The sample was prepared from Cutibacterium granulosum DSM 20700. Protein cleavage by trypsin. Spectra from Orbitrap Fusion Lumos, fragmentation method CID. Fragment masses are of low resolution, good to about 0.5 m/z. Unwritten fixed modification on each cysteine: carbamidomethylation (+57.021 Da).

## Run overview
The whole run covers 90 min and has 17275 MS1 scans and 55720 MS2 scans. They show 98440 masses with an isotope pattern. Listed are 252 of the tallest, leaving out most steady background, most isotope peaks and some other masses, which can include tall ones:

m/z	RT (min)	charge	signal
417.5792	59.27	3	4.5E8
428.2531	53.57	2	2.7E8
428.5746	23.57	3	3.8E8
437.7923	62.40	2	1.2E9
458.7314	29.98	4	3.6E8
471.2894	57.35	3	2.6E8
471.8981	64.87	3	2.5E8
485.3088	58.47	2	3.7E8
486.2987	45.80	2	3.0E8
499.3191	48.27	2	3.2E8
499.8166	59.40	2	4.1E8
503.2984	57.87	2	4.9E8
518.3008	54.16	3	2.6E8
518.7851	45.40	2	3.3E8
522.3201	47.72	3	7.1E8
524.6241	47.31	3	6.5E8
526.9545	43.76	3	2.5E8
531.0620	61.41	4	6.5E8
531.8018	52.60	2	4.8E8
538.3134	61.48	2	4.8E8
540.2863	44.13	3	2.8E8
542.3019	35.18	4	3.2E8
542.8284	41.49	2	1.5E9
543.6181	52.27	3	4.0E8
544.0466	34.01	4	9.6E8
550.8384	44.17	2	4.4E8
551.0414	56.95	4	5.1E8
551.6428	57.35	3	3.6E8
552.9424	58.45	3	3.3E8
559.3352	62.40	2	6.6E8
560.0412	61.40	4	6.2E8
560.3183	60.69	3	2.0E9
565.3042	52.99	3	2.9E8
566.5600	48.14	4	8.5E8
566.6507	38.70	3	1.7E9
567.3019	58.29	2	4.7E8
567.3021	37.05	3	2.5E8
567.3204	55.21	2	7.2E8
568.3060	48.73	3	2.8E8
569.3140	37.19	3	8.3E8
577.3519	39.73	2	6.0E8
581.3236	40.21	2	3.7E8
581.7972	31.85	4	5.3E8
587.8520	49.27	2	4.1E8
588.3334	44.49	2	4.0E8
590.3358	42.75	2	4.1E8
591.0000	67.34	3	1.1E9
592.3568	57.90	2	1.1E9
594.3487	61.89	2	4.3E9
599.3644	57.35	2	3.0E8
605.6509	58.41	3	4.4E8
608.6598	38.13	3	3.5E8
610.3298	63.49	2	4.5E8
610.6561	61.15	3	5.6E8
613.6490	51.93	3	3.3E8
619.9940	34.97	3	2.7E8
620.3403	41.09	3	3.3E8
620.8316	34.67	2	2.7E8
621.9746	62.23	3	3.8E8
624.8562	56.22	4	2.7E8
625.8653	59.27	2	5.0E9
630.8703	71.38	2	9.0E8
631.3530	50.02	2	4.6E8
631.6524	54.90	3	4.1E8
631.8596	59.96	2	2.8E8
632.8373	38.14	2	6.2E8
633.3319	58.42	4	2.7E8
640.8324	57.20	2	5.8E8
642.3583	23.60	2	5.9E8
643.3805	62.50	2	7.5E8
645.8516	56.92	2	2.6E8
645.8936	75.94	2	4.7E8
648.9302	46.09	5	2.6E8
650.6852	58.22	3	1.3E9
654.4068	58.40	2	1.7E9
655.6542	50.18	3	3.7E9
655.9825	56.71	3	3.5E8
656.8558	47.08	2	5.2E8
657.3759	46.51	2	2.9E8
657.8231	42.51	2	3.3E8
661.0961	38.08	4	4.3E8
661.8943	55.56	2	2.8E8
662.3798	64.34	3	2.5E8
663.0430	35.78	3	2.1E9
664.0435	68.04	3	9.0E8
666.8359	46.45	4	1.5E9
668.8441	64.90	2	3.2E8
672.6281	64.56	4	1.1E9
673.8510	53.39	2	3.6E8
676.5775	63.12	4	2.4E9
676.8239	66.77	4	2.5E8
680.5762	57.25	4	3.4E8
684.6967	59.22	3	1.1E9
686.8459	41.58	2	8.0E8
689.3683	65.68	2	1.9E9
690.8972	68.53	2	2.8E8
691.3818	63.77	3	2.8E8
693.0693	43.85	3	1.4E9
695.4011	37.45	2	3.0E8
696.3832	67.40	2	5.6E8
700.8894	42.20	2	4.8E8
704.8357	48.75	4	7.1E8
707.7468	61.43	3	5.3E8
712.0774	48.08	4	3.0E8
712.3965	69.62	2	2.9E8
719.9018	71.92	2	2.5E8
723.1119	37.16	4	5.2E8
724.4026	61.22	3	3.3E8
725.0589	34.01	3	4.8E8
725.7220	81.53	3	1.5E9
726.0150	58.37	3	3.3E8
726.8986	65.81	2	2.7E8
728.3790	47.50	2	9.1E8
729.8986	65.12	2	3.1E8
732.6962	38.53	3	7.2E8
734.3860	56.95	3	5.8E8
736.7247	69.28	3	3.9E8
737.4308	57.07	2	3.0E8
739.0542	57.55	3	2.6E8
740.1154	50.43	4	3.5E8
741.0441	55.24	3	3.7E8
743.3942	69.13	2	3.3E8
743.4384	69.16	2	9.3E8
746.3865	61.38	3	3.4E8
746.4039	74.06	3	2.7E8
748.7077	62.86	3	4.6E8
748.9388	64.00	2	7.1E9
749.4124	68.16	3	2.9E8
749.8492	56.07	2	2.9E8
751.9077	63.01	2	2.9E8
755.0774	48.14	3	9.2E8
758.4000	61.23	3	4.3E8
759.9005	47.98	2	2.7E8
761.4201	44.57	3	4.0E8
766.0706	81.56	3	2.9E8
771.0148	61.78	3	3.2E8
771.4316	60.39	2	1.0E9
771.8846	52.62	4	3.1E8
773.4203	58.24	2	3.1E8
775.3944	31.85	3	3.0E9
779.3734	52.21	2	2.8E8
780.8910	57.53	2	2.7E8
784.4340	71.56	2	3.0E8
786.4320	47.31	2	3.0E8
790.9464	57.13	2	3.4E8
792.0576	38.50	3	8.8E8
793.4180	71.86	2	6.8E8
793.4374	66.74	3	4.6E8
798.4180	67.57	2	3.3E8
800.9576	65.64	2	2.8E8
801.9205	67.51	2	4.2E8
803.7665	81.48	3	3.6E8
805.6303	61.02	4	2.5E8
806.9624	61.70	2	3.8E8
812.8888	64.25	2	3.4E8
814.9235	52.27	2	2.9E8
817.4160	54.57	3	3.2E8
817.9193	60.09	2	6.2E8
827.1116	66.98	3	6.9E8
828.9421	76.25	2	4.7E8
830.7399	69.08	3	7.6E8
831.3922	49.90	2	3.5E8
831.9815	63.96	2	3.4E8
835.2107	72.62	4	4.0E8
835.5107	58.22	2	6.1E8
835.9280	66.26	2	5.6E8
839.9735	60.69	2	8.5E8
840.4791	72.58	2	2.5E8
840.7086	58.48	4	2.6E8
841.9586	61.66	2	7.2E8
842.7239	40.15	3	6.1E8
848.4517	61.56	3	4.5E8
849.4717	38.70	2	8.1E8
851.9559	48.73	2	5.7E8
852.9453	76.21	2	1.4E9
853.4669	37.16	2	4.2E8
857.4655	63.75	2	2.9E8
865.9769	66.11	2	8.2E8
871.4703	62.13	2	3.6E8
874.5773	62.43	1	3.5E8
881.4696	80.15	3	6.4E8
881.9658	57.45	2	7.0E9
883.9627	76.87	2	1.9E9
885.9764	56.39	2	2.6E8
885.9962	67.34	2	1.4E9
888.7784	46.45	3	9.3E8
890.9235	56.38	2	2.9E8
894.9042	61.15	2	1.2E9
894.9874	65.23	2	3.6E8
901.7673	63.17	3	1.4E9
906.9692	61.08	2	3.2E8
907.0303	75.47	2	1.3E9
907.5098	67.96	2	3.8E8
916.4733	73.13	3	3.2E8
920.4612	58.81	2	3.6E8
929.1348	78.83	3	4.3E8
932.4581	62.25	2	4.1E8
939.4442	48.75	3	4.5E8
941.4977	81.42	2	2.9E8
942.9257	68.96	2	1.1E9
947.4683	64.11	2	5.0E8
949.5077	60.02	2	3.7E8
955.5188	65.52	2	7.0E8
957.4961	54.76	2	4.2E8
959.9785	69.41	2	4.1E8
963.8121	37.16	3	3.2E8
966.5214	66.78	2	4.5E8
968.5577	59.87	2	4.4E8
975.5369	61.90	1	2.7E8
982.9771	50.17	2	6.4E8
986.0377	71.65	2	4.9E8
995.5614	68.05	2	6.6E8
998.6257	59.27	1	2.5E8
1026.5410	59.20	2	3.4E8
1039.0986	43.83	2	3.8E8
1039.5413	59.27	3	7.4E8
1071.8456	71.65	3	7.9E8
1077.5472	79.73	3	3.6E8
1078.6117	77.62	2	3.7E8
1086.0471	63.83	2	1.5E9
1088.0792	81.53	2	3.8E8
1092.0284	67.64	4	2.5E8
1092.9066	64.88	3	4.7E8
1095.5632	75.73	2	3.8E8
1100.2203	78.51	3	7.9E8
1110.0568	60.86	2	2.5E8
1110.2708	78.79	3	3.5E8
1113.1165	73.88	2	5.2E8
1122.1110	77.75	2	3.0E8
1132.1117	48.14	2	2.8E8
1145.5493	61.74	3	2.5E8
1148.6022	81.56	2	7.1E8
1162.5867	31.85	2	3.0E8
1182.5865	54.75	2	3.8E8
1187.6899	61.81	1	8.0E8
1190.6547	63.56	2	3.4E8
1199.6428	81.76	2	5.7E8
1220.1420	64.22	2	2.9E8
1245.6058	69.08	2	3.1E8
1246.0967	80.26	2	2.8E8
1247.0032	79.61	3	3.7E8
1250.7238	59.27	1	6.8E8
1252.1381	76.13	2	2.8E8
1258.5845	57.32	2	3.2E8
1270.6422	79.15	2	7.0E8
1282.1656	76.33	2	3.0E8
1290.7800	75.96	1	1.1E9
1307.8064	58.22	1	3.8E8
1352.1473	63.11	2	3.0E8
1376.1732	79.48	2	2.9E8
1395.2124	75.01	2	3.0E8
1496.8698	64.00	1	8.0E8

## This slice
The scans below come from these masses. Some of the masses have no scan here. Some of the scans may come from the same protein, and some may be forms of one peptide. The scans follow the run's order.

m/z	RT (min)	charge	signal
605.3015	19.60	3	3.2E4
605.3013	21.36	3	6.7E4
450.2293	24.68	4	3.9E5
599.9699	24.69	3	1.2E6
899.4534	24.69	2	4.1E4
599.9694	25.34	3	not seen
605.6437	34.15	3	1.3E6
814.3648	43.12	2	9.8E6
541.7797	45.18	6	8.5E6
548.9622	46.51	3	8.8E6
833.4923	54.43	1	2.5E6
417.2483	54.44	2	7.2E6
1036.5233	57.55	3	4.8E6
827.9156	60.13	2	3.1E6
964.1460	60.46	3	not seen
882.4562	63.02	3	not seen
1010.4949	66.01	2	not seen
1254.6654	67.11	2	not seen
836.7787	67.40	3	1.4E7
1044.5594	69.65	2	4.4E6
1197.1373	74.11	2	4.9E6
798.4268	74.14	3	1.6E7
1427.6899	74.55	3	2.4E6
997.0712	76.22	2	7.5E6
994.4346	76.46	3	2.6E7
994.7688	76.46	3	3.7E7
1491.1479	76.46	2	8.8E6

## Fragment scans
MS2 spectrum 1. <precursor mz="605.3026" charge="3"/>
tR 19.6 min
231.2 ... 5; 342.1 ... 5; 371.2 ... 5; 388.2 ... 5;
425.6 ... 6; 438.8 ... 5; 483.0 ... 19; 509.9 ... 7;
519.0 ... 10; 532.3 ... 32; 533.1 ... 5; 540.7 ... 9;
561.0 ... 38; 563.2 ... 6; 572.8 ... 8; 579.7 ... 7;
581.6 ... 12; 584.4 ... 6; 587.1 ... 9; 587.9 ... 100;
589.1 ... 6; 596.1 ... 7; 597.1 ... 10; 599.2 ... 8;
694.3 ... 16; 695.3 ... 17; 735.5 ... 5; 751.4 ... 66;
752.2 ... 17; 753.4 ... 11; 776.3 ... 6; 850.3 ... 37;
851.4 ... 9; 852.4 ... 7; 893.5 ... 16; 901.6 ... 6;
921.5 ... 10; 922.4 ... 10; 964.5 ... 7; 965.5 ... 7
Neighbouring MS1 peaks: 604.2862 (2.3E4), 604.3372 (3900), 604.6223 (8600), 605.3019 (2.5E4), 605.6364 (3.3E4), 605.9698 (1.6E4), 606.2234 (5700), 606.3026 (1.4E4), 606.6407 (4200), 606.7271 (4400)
Best match: AKHPAM(ox)QLAVGGCMAQK - probable, 90%
Fragment assignments: 751.4 (y7) | 561.0 (b11^2+) | 850.3 (y8) | 532.3 (b10^2+) | 483.0 (b9^2+) | 893.5 (b8) | 694.3 (y6) | 921.5 (y9) | 851.4 (y8 isotope) | 964.5 (b9)

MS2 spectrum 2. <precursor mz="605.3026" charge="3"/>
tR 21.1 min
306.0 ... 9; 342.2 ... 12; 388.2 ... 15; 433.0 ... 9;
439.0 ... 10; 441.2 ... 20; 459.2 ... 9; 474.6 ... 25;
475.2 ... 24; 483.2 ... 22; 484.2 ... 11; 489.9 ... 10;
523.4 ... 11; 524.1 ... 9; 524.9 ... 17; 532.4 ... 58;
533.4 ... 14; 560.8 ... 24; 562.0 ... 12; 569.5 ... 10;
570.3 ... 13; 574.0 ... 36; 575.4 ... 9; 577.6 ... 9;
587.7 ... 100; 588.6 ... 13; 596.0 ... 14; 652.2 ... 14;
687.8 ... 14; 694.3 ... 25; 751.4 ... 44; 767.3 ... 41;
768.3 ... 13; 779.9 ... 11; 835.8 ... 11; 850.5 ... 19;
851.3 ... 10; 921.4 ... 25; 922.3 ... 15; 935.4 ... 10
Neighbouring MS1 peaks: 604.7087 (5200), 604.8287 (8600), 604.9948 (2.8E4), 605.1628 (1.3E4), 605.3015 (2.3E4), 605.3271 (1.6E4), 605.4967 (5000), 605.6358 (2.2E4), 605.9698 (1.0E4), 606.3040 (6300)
Same precursor as scan 1. Shared peaks include that scan's b10^2+, b11^2+, y6, y7 and y8.
Best match: AKHPAM(ox)QLAVGGCMAQK - probable, 90%
Fragment assignments: 532.4 (b10^2+) | 751.4 (y7) | 694.3 (y6) | 560.8 (b11^2+) | 850.5 (y8) | 523.4 (b10-H2O^2+) | 851.3 (y8 isotope)

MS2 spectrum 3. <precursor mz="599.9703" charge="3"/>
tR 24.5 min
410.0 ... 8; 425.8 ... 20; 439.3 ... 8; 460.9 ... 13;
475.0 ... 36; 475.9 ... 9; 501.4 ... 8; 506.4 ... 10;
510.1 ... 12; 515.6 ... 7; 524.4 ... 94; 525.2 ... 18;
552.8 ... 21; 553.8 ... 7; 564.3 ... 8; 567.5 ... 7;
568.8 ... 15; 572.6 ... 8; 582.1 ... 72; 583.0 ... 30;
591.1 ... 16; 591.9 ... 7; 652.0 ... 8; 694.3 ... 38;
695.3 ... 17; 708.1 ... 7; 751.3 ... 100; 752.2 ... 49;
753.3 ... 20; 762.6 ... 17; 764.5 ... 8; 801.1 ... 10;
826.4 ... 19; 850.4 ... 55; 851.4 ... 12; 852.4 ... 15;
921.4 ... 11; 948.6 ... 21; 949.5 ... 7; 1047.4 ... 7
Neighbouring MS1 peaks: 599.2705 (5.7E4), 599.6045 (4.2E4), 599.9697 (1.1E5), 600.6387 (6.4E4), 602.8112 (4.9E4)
Against scan 1, this peptide measures about 16.00 Da lighter. Shared peaks include scan 1's y6, y7, y8 and y9. Shifted by that mass, divided by the ion's charge: that scan's b9 to 948.6, b9^2+ to 475.0, b10^2+ to 524.4, b11^2+ to 552.8.
Best match: AKHPAMQLAVGGCMAQK - secure, 99%
Fragment assignments: 751.3 (y7) | 524.4 (b10^2+) | 582.1 (y11^2+) | 850.4 (y8) | 752.2 (y7 isotope) | 694.3 (y6) | 475.0 (b9^2+) | 552.8 (b11^2+) | 948.6 (b9) | 425.8 (y8^2+) | 826.4 (b16^2+) | 695.3 (y6 isotope) | 762.6 (b15^2+) | 851.4 (y8 isotope) | 921.4 (y9) | 764.5 (b7) | 439.3 (b8^2+) | 949.5 (b9 isotope)

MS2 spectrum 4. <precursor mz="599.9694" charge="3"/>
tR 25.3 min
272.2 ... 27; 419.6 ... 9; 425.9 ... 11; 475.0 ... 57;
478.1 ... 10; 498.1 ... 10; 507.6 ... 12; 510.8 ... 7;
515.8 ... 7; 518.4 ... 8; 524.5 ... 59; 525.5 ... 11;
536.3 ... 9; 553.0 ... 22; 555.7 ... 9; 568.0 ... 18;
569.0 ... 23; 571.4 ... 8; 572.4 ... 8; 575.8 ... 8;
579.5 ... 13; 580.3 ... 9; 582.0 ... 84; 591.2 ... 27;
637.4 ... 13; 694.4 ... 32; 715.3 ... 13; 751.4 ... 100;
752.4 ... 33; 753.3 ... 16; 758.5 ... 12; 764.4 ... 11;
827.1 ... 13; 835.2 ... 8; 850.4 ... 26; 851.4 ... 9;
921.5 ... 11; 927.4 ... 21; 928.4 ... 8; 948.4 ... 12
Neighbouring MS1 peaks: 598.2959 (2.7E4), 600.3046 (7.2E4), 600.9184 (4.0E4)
The same precursor as scan 3. Shared peaks include that scan's b10^2+, b11^2+, y6, y7, y8, y8^2+, y9 and y11^2+.
Best match: AKHPAMQLAVGGCMAQK - probable, 90%
Fragment assignments: 751.4 (y7) | 582.0 (y11^2+) | 524.5 (b10^2+) | 475.0 (b9^2+) | 752.4 (y7 isotope) | 694.4 (y6) | 850.4 (y8) | 553.0 (b11^2+) | 637.4 (y5) | 921.5 (y9) | 764.4 (b7) | 425.9 (y8^2+) | 851.4 (y8 isotope)

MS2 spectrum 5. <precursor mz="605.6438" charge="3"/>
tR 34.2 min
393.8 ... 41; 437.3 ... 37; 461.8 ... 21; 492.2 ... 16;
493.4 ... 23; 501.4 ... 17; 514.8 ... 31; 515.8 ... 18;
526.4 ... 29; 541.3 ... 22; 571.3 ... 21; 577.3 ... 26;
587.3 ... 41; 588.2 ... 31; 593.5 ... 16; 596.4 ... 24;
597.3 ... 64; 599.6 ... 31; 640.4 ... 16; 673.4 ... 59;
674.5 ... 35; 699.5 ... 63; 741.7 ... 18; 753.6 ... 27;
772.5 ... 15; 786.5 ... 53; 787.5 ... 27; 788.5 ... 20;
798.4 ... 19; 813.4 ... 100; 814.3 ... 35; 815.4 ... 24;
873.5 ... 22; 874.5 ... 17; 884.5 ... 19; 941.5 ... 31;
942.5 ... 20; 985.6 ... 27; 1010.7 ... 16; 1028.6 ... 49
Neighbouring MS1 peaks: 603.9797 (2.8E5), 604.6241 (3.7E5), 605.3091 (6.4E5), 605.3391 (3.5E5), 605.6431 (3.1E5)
Best match: no reliable match

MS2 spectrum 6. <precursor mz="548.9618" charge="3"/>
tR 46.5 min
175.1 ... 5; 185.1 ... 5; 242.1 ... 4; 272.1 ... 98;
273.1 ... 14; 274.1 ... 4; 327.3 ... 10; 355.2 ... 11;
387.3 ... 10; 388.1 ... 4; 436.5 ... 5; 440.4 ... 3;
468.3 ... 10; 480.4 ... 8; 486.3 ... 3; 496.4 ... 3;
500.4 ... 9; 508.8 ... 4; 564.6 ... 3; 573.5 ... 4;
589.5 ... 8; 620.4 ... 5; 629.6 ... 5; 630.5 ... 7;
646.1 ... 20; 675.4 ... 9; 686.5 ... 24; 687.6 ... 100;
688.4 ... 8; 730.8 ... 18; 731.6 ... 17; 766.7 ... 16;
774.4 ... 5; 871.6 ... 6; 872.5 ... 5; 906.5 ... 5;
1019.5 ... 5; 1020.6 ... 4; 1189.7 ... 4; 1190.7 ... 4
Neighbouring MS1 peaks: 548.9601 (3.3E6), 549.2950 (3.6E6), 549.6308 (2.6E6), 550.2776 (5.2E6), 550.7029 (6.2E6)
Best match: IAGLLEDAGYVRDPR - secure, 99%
Fragment assignments: 687.6 (b13^2+) | 272.1 (y2) | 646.1 (y11^2+) | 730.8 (y13^2+) | 766.7 (y14^2+) | 355.2 (b4) | 387.3 (y3 or y10-H2O^3+) | 468.3 (b5) | 327.3 (a4) | 589.5 (y10^2+) | 185.1 (b2) | 175.1 (y1) | 242.1 (b3)

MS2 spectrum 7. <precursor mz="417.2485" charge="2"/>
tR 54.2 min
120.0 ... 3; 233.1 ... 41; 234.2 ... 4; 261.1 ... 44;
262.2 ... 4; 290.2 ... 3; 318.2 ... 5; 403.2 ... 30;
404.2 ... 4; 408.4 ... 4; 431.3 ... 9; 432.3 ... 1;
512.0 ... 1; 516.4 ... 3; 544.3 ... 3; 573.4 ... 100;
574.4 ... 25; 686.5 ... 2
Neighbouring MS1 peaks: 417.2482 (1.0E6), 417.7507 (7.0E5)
Best match: FLGILDR - secure, 99%
Fragment assignments: 573.4 (y5) | 261.1 (b2) | 233.1 (a2) | 403.2 (y3) | 574.4 (y5 isotope) | 431.3 (b4) | 318.2 (b3) | 404.2 (y3 isotope) | 408.4 (p-H2O^2+) | 544.3 (b5) | 686.5 (y6) | 432.3 (b4 isotope)

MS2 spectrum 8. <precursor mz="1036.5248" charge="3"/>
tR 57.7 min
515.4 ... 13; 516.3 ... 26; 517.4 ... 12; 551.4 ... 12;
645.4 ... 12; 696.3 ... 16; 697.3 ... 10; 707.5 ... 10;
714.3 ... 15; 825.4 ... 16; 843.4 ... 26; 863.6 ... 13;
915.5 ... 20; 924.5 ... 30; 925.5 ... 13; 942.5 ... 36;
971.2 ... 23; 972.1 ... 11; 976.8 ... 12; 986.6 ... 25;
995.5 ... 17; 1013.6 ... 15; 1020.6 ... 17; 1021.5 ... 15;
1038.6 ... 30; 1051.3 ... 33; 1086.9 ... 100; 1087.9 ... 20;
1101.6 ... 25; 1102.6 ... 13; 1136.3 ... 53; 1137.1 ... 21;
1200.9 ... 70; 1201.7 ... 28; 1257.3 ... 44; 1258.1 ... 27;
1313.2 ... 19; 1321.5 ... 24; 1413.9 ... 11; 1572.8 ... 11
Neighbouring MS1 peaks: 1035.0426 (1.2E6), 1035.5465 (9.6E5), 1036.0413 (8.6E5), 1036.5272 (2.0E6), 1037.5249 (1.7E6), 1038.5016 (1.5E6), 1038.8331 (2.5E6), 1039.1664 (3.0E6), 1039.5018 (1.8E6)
Best match: no reliable match

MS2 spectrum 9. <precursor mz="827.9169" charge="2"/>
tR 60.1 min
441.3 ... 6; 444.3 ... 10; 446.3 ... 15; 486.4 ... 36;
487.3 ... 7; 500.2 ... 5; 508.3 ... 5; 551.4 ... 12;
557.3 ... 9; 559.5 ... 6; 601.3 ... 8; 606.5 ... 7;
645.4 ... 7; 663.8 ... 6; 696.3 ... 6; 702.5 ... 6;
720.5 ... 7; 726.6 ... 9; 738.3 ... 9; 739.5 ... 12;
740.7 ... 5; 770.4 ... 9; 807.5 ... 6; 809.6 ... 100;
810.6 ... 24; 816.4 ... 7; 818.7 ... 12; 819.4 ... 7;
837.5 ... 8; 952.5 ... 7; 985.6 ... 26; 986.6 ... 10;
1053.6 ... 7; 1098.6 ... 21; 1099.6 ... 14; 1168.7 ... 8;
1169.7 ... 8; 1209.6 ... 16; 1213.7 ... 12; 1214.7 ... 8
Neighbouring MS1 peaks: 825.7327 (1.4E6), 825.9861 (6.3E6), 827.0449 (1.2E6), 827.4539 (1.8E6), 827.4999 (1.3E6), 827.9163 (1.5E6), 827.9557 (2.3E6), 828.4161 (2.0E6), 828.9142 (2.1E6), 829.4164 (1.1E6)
Best match: DSGLALLCEHLGVDR - secure, 99%
Fragment assignments: 985.6 (y8) | 1098.6 (y9) | 1209.6 (b11) | 446.3 (y4) | 1099.6 (y9 isotope) | 444.3 (b5) | 986.6 (y8 isotope) | 770.4 (y14^2+) | 557.3 (b6) | 606.5 (y10^2+) | 807.5 (y7-H2O) | 559.5 (y5)

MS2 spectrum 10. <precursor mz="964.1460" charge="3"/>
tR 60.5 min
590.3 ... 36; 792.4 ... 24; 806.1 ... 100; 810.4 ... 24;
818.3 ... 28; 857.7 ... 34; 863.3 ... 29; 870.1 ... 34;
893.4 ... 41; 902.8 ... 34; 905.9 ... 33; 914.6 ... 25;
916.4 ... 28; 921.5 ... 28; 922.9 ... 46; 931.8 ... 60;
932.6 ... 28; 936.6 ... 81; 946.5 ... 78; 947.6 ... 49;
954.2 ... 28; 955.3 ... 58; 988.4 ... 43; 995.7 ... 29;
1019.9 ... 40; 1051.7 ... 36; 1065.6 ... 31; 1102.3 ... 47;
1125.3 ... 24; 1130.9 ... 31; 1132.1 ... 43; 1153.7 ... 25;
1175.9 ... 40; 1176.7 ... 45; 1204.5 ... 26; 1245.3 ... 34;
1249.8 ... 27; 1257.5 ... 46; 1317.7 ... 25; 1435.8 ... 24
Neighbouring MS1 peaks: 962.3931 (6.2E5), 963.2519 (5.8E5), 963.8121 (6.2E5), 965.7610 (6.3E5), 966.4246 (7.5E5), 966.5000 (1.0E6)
Best match: FSAAYTFQYSIRPNTPAGVMTDQVPK with an M+1 precursor - favoured, 70%; FSAAYTFQYSIRPN(deam)TPAGVMTDQVPK - outside chance, 10%
Fragment assignments for the leading candidate: 806.1 (y15^2+) | 1102.3 (b20^2+) | 922.9 (b16^2+) | 1257.5 (y22^2+) | 1175.9 (y21^2+) | 1051.7 (y19^2+) | 905.9 (y17^2+) | 818.3 (y7) | 916.4 (b8) | 1125.3 (y20^2+) | 1435.8 (b12)

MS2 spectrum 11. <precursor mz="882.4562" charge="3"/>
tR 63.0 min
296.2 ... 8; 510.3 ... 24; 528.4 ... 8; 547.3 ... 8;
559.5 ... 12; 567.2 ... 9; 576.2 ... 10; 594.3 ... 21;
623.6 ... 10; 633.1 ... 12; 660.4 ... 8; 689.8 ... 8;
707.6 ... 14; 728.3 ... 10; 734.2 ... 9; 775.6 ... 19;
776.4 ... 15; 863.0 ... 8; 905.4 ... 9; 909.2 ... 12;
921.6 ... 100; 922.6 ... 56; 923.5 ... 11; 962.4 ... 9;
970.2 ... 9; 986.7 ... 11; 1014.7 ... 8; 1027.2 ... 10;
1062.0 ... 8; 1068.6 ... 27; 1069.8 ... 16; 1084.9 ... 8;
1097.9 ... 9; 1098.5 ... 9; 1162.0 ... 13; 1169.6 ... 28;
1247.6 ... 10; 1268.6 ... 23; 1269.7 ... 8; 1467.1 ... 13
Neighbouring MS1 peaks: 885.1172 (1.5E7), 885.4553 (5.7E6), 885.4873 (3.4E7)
Best match: ANHEAAIEIEDALVTFPSNLPTHR - probable, 90%
Fragment assignments: 921.6 (y8) | 922.6 (y8 isotope) | 1169.6 (y10) | 1068.6 (y9) | 510.3 (y4) | 1268.6 (y11) | 594.3 (b6) | 775.6 (y14-H2O^2+ or y21^3+) | 1069.8 (y9 isotope) | 707.6 (b7) | 1162.0 (y21^2+) | 633.1 (b12^2+) | 623.6 (y5) | 576.2 (b6-H2O) | 1097.9 (y20^2+) | 970.2 (y17^2+) | 905.4 (y16^2+) | 863.0 (b16^2+) | 1062.0 (y19^2+) | 1269.7 (y11 isotope) | 689.8 (b13^2+)

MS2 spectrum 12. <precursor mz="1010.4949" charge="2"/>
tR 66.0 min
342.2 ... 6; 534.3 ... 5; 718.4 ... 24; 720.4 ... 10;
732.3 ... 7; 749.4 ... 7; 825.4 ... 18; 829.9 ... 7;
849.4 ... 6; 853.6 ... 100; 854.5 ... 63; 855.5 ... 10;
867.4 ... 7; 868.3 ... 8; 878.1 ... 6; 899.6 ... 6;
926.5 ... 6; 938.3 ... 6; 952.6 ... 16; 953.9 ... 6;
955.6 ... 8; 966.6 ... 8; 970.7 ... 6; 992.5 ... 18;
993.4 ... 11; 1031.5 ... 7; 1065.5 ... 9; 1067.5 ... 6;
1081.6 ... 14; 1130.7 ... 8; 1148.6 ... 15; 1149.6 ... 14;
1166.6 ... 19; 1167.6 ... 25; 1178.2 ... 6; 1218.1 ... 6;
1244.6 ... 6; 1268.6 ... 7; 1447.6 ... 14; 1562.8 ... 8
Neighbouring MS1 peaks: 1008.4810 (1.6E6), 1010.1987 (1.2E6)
Best match: QDTLDPADVVVFNTCAVR - probable, 90%
Fragment assignments: 1447.6 (y13) | 720.4 (y6) | 1065.5 (y9) | 966.6 (y8) | 1562.8 (y14) | 955.6 (b9) | 867.4 (y7) | 849.4 (y7-H2O) | 938.3 (b9-NH3)

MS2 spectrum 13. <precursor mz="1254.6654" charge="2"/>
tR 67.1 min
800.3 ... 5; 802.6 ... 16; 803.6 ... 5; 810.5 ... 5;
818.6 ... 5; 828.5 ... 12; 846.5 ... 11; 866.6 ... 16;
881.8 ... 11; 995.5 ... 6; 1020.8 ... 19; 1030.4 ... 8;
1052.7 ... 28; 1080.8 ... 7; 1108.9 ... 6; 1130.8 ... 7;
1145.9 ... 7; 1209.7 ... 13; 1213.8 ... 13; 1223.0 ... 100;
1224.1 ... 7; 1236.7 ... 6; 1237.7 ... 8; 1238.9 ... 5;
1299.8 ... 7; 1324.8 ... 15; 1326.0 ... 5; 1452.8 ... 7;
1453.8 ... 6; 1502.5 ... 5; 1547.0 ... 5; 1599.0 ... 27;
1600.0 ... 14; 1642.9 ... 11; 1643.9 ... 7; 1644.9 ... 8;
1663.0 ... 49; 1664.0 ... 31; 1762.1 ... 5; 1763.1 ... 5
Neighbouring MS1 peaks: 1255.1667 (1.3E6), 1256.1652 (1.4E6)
Best match: FTGVPGSTVPIKDTIEGFQM(ox)IVR - probable, 90%
Fragment assignments: 1663.0 (y14) | 1664.0 (y14 isotope) | 1052.7 (y19^2+ or b20-H2O^2+) | 866.6 (y7) | 1324.8 (y11) | 1209.7 (y10) | 828.5 (b9-H2O) | 846.5 (b9) | 881.8 (y15^2+) | 1642.9 (b16) | 1130.8 (y21^2+) | 1643.9 (b16 isotope) | 1299.8 (b13) | 1452.8 (y12) | 1453.8 (y12 isotope) | 1762.1 (y15) | 1326.0 (y11 isotope) | 818.6 (a9) | 1763.1 (y15 isotope)

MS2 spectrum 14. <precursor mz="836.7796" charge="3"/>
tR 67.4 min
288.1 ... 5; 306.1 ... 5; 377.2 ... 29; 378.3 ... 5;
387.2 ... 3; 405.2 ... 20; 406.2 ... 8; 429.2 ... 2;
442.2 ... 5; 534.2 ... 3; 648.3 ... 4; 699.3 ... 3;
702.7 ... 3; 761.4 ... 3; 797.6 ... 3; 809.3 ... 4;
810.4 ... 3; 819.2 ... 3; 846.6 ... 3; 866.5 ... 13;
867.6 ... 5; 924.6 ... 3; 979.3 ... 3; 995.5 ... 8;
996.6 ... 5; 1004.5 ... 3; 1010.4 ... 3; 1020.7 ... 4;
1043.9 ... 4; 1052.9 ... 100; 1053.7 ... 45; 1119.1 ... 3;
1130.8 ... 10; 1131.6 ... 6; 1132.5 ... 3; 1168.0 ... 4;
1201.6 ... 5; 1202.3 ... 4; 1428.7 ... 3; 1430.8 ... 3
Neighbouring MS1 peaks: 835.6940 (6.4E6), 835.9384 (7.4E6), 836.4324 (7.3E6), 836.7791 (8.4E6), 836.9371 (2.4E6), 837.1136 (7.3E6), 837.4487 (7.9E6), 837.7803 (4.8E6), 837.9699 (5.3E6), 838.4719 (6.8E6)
Same neutral mass as scan 13, in a different charge state and at about the same time. Recurring here: that scan's b9, y7 and y21^2+.
Best match: FTGVPGSTVPIKDTIEGFQM(ox)IVR - secure, 99%
Fragment assignments: 1052.9 (y19^2+) | 377.2 (a4) | 405.2 (b4) | 866.5 (y7) | 1130.8 (y21^2+) | 995.5 (y8) | 867.6 (y7 isotope) | 288.1 (b3-H2O) | 996.6 (y8 isotope) | 306.1 (b3) | 809.3 (y6) | 534.2 (y4) | 846.6 (b9)

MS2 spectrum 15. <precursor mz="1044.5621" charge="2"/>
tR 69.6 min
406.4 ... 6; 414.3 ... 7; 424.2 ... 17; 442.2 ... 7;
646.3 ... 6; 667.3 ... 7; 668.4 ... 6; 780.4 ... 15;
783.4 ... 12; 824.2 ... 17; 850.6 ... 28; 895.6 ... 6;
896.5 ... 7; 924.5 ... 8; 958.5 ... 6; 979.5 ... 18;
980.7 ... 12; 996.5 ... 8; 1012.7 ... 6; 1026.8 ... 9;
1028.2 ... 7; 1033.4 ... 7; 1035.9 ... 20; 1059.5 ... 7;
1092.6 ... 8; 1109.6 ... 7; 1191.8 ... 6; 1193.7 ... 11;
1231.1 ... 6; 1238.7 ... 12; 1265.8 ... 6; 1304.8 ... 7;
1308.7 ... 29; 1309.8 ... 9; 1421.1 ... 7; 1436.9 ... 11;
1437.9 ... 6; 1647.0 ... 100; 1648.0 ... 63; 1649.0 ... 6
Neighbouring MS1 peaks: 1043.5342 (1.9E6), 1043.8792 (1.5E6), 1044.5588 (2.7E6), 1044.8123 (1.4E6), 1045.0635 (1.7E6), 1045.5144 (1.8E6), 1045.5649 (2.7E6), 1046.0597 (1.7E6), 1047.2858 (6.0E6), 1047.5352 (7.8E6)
Best match: PGSTVPIKDTIEGFQMIVR - probable, 90%
Fragment assignments: 1647.0 (y14) | 1648.0 (y14 isotope) | 1308.7 (y11) | 850.6 (y7) | 1035.9 (p-H2O^2+) | 979.5 (y8) | 824.2 (y14^2+) | 424.2 (b5-H2O) | 780.4 (b8) | 1238.7 (b12) | 980.7 (y8 isotope) | 1193.7 (y10) | 1436.9 (y12) | 1309.8 (y11 isotope) | 1109.6 (b11) | 414.3 (a5) | 442.2 (b5) | 646.3 (y5) | 1437.9 (y12 isotope) | 895.6 (b9)

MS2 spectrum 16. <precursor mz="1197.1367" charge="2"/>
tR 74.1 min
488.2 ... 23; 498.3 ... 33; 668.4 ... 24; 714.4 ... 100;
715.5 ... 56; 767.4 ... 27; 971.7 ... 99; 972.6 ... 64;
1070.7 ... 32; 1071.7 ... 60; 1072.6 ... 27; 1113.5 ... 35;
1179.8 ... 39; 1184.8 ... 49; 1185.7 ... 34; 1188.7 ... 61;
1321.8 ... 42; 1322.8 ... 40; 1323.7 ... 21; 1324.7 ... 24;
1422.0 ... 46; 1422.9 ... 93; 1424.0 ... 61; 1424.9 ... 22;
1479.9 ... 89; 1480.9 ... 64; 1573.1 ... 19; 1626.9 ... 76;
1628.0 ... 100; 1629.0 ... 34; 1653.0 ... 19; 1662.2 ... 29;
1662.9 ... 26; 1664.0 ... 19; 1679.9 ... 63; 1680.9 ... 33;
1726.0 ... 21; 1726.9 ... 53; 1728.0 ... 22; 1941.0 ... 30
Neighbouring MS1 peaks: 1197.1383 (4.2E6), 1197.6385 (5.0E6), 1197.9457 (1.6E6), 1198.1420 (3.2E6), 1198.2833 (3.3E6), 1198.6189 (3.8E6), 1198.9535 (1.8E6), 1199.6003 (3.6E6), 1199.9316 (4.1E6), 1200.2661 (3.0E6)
Best match: APWVDVVFGTHNVGSLPELLSR - secure, 99%
Fragment assignments: 714.4 (y6) | 971.7 (y9) | 1422.9 (y13) | 1479.9 (y14) | 1626.9 (y15) | 1480.9 (y14 isotope) | 972.6 (y9 isotope) | 1679.9 (b16) | 1424.0 (y13 isotope) | 715.5 (y6 isotope) | 1184.8 (y11) | 1321.8 (y12) | 1322.8 (y12 isotope) | 1113.5 (y20^2+) | 1185.7 (y11 isotope) | 1680.9 (b16 isotope) | 1070.7 (y10) | 1072.6 (b10) | 767.4 (b7) | 1662.9 (b16-NH3) | 668.4 (b6) | 1726.0 (y16) | 1323.7 (b12) | 1664.0 (b16-NH3 isotope)

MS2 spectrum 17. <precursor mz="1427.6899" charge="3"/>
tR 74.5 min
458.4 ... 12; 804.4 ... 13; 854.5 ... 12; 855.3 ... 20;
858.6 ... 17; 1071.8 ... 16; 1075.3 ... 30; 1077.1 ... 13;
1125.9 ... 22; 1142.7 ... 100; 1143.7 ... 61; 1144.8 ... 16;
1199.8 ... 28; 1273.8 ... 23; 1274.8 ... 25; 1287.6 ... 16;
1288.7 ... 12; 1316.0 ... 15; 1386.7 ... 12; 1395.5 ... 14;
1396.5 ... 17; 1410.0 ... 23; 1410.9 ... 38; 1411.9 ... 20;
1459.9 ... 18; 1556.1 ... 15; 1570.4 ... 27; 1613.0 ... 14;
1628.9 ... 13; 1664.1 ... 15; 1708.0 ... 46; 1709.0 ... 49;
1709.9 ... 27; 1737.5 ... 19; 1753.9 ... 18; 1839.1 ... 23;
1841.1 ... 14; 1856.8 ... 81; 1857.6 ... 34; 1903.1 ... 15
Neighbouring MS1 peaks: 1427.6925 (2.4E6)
Best match: FTSPHPAAFTDDVIEAMAETPN(deam)VMPSLHMPLQSGSDAVLR - uncertain, 60%; FTSPHPAAFTDDVIEAMAETPNVMPSLHMPLQSGSDAVLR with an M+1 precursor - outside chance, 10%
Fragment assignments for the leading candidate: 1142.7 (y11) | 1856.8 (y35^2+) | 1143.7 (y11 isotope) | 1709.0 (y16 isotope) | 1708.0 (y16) | 1410.9 (y13) | 1075.3 (y20^2+ or y30^3+) | 1570.4 (b29^2+) | 1273.8 (y12) | 1839.1 (y17) | 1411.9 (y13 isotope) | 1287.6 (b12 or b24^2+) | 1613.0 (y30^2+) | 1628.9 (b15) | 804.4 (y8) | 1386.7 (b13) | 854.5 (y16^2+) | 458.4 (y4)

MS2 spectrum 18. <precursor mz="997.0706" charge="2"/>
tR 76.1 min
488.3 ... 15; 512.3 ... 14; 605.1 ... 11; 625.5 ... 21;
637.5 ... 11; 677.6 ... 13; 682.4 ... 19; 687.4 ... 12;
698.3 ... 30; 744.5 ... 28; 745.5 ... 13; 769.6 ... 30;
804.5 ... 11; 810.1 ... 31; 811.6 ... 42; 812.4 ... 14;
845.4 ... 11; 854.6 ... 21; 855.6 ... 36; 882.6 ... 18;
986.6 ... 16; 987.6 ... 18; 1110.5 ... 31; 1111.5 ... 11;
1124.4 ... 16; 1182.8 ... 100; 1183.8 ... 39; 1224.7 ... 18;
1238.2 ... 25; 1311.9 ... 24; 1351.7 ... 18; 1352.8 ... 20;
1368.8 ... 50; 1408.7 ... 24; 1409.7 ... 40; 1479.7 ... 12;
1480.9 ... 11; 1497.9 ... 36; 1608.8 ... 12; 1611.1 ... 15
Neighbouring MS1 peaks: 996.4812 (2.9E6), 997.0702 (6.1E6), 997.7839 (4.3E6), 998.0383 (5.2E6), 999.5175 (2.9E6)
Best match: VIAVIEGEPVNLIETLAGR - probable, 90%
Fragment assignments: 1182.8 (y11) | 1368.8 (y13) | 811.6 (b8) | 1183.8 (y11 isotope) | 855.6 (y16^2+ or y8-NH3) | 1497.9 (y14) | 1311.9 (y12) | 625.5 (b6) | 854.6 (y8-H2O) | 682.4 (b7) | 986.6 (y9) | 1611.1 (y15) | 812.4 (b8 isotope)

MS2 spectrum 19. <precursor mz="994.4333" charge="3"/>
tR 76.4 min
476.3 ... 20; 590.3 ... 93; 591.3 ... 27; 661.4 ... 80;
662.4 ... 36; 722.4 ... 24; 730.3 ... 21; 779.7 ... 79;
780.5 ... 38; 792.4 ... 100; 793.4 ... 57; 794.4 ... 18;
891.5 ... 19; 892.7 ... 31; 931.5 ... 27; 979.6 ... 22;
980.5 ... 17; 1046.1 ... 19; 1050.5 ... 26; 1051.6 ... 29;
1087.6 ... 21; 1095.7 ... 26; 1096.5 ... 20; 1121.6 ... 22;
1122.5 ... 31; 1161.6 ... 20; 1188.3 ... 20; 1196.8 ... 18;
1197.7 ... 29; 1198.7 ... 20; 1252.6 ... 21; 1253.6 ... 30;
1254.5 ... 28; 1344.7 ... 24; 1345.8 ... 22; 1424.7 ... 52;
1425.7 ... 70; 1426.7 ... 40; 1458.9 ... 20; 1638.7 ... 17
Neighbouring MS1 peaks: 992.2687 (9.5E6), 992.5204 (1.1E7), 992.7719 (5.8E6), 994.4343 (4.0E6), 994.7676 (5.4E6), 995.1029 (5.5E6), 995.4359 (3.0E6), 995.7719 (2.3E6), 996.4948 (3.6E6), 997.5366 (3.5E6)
Best match: GEVDHIAEQAFFNVGDMDDVMANWDR - secure, 99%
Fragment assignments: 792.4 (y6) | 590.3 (y4) | 661.4 (y5) | 779.7 (b14^2+) | 793.4 (y6 isotope) | 1424.7 (y12) | 662.4 (y5 isotope) | 892.7 (y15^2+) | 1253.6 (b23^2+) | 1197.7 (b11) | 591.3 (y4 isotope) | 1095.7 (b20^2+) | 1050.5 (b10) | 722.4 (b7) | 1344.7 (b12) | 1345.8 (b12 isotope) | 1121.6 (y9) | 979.6 (b9) | 1252.6 (y10) | 1458.9 (b13) | 476.3 (y3) | 1198.7 (b11 isotope) | 891.5 (y7) | 1046.1 (b19^2+) | 1196.8 (b22^2+) | 980.5 (b9 isotope)

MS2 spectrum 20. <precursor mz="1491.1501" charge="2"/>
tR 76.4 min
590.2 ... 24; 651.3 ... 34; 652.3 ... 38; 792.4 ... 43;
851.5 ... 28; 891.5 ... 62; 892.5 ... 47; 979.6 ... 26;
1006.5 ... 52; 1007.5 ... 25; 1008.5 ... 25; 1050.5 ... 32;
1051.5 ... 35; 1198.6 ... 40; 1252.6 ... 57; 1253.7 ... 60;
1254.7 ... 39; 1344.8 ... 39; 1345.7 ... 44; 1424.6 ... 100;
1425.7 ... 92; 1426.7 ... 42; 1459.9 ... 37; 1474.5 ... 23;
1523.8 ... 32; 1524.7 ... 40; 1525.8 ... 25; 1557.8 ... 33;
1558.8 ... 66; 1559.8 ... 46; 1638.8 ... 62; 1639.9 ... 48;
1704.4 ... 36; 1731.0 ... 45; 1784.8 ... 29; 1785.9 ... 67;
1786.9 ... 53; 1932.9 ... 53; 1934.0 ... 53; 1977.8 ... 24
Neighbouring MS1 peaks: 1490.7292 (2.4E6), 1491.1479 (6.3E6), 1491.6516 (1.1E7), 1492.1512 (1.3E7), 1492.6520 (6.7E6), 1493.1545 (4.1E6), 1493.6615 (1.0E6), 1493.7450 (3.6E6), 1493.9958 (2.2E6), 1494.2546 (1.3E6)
Same neutral mass as scan 19, in a different charge state and at about the same time. Recurring here: that scan's b10, b12, b23^2+, y4, y6, y7, y10 and y12.
Best match: GEVDHIAEQAFFNVGDMDDVMANWDR - secure, 99%
Fragment assignments: 1424.6 (y12) | 1425.7 (y12 isotope) | 891.5 (y7) | 1253.7 (b23^2+) | 1252.6 (y10) | 1006.5 (y8) | 792.4 (y6) | 1344.8 (b12) | 651.3 (b6) | 1557.8 (b14) | 1050.5 (b10) | 1523.8 (y13) | 1784.8 (y15) | 851.5 (b8) | 979.6 (b9) | 1007.5 (y8 isotope) | 590.2 (y4)

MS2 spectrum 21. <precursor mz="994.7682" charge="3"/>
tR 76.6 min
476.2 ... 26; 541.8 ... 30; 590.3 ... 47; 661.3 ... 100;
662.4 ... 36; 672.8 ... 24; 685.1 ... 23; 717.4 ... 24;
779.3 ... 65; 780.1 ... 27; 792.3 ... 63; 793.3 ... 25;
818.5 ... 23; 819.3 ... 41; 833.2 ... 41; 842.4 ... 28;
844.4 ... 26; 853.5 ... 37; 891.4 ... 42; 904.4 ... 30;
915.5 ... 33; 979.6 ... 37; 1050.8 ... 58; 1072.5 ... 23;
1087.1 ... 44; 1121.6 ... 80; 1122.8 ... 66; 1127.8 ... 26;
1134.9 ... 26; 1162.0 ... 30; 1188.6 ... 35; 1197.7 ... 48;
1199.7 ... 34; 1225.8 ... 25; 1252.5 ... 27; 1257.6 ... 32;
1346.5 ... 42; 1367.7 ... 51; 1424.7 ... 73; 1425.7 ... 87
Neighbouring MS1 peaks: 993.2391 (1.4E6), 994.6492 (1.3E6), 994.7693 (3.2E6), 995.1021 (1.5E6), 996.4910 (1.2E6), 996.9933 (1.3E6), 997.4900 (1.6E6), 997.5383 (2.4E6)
Best match: GEVDHIAEQAFFNVGDMDDVMANWDR with an M+1 precursor - secure, 98%
Fragment assignments: 661.3 (y5) | 1121.6 (y9) | 1424.7 (y12) | 1122.8 (y9 isotope) | 779.3 (b14^2+) | 792.3 (y6) | 1050.8 (b10) | 1367.7 (y11) | 1197.7 (b11) | 590.3 (y4) | 891.4 (y7) | 1346.5 (b24^2+) | 819.3 (y14^2+) | 979.6 (b9) | 662.4 (y5 isotope) | 1252.5 (y10) | 476.2 (y3) | 793.3 (y6 isotope) | 672.8 (b12^2+)

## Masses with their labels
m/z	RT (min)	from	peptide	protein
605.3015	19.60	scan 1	AKHPAM(ox)QLAVGGCMAQK	miaB
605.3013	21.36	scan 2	AKHPAM(ox)QLAVGGCMAQK	miaB
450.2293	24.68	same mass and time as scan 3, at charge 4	AKHPAMQLAVGGCMAQK	miaB
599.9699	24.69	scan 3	AKHPAMQLAVGGCMAQK	miaB
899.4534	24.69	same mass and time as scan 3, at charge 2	AKHPAMQLAVGGCMAQK	miaB
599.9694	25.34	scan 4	AKHPAMQLAVGGCMAQK	miaB
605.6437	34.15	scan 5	not assigned	-
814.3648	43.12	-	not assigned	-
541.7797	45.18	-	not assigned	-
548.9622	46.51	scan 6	IAGLLEDAGYVRDPR	miaB
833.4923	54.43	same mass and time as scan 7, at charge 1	FLGILDR	miaB
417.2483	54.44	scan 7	FLGILDR	miaB
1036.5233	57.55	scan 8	not assigned	-
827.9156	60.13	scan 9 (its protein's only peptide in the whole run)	DSGLALLCEHLGVDR	Cof family hydrolase (U1EZF9) (rests on one peptide)
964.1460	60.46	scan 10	FSAAYTFQYSIRPNTPAGVMTDQVPK with an M+1 precursor (uncertain)	miaB, if the peptide is right
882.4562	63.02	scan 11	ANHEAAIEIEDALVTFPSNLPTHR	miaB
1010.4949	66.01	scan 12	QDTLDPADVVVFNTCAVR	miaB
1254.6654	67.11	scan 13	FTGVPGSTVPIKDTIEGFQM(ox)IVR	atpD
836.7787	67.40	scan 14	FTGVPGSTVPIKDTIEGFQM(ox)IVR	atpD
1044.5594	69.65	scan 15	PGSTVPIKDTIEGFQMIVR	atpD
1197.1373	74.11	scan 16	APWVDVVFGTHNVGSLPELLSR	miaB
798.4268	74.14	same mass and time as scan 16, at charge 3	APWVDVVFGTHNVGSLPELLSR	miaB
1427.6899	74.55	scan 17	FTSPHPAAFTDDVIEAMAETPN(deam)VMPSLHMPLQSGSDAVLR (uncertain)	miaB, if the peptide is right
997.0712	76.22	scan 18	VIAVIEGEPVNLIETLAGR	7,8-dihydroneopterin aldolase (U1EYQ7)
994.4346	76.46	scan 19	GEVDHIAEQAFFNVGDMDDVMANWDR	atpD
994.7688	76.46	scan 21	GEVDHIAEQAFFNVGDMDDVMANWDR with an M+1 precursor	atpD
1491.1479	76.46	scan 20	GEVDHIAEQAFFNVGDMDDVMANWDR	atpD

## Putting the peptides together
- Scans 1, 2, 3, 4, 6, 7, 11, 12 and 16: 6 peptides of tRNA-2-methylthio-N(6)-dimethylallyladenosine synthase (miaB, A0A9X5LT52). These scans cover residues 26-58, 77-93, 102-123, 126-149 and 290-296 of its 489 residues. Scans 10 and 17 may belong here too.
- Scans 13, 14, 15, 19, 20 and 21: 3 peptides of ATP synthase subunit beta (atpD, U1F213). These scans cover residues 431-479 of its 484 residues.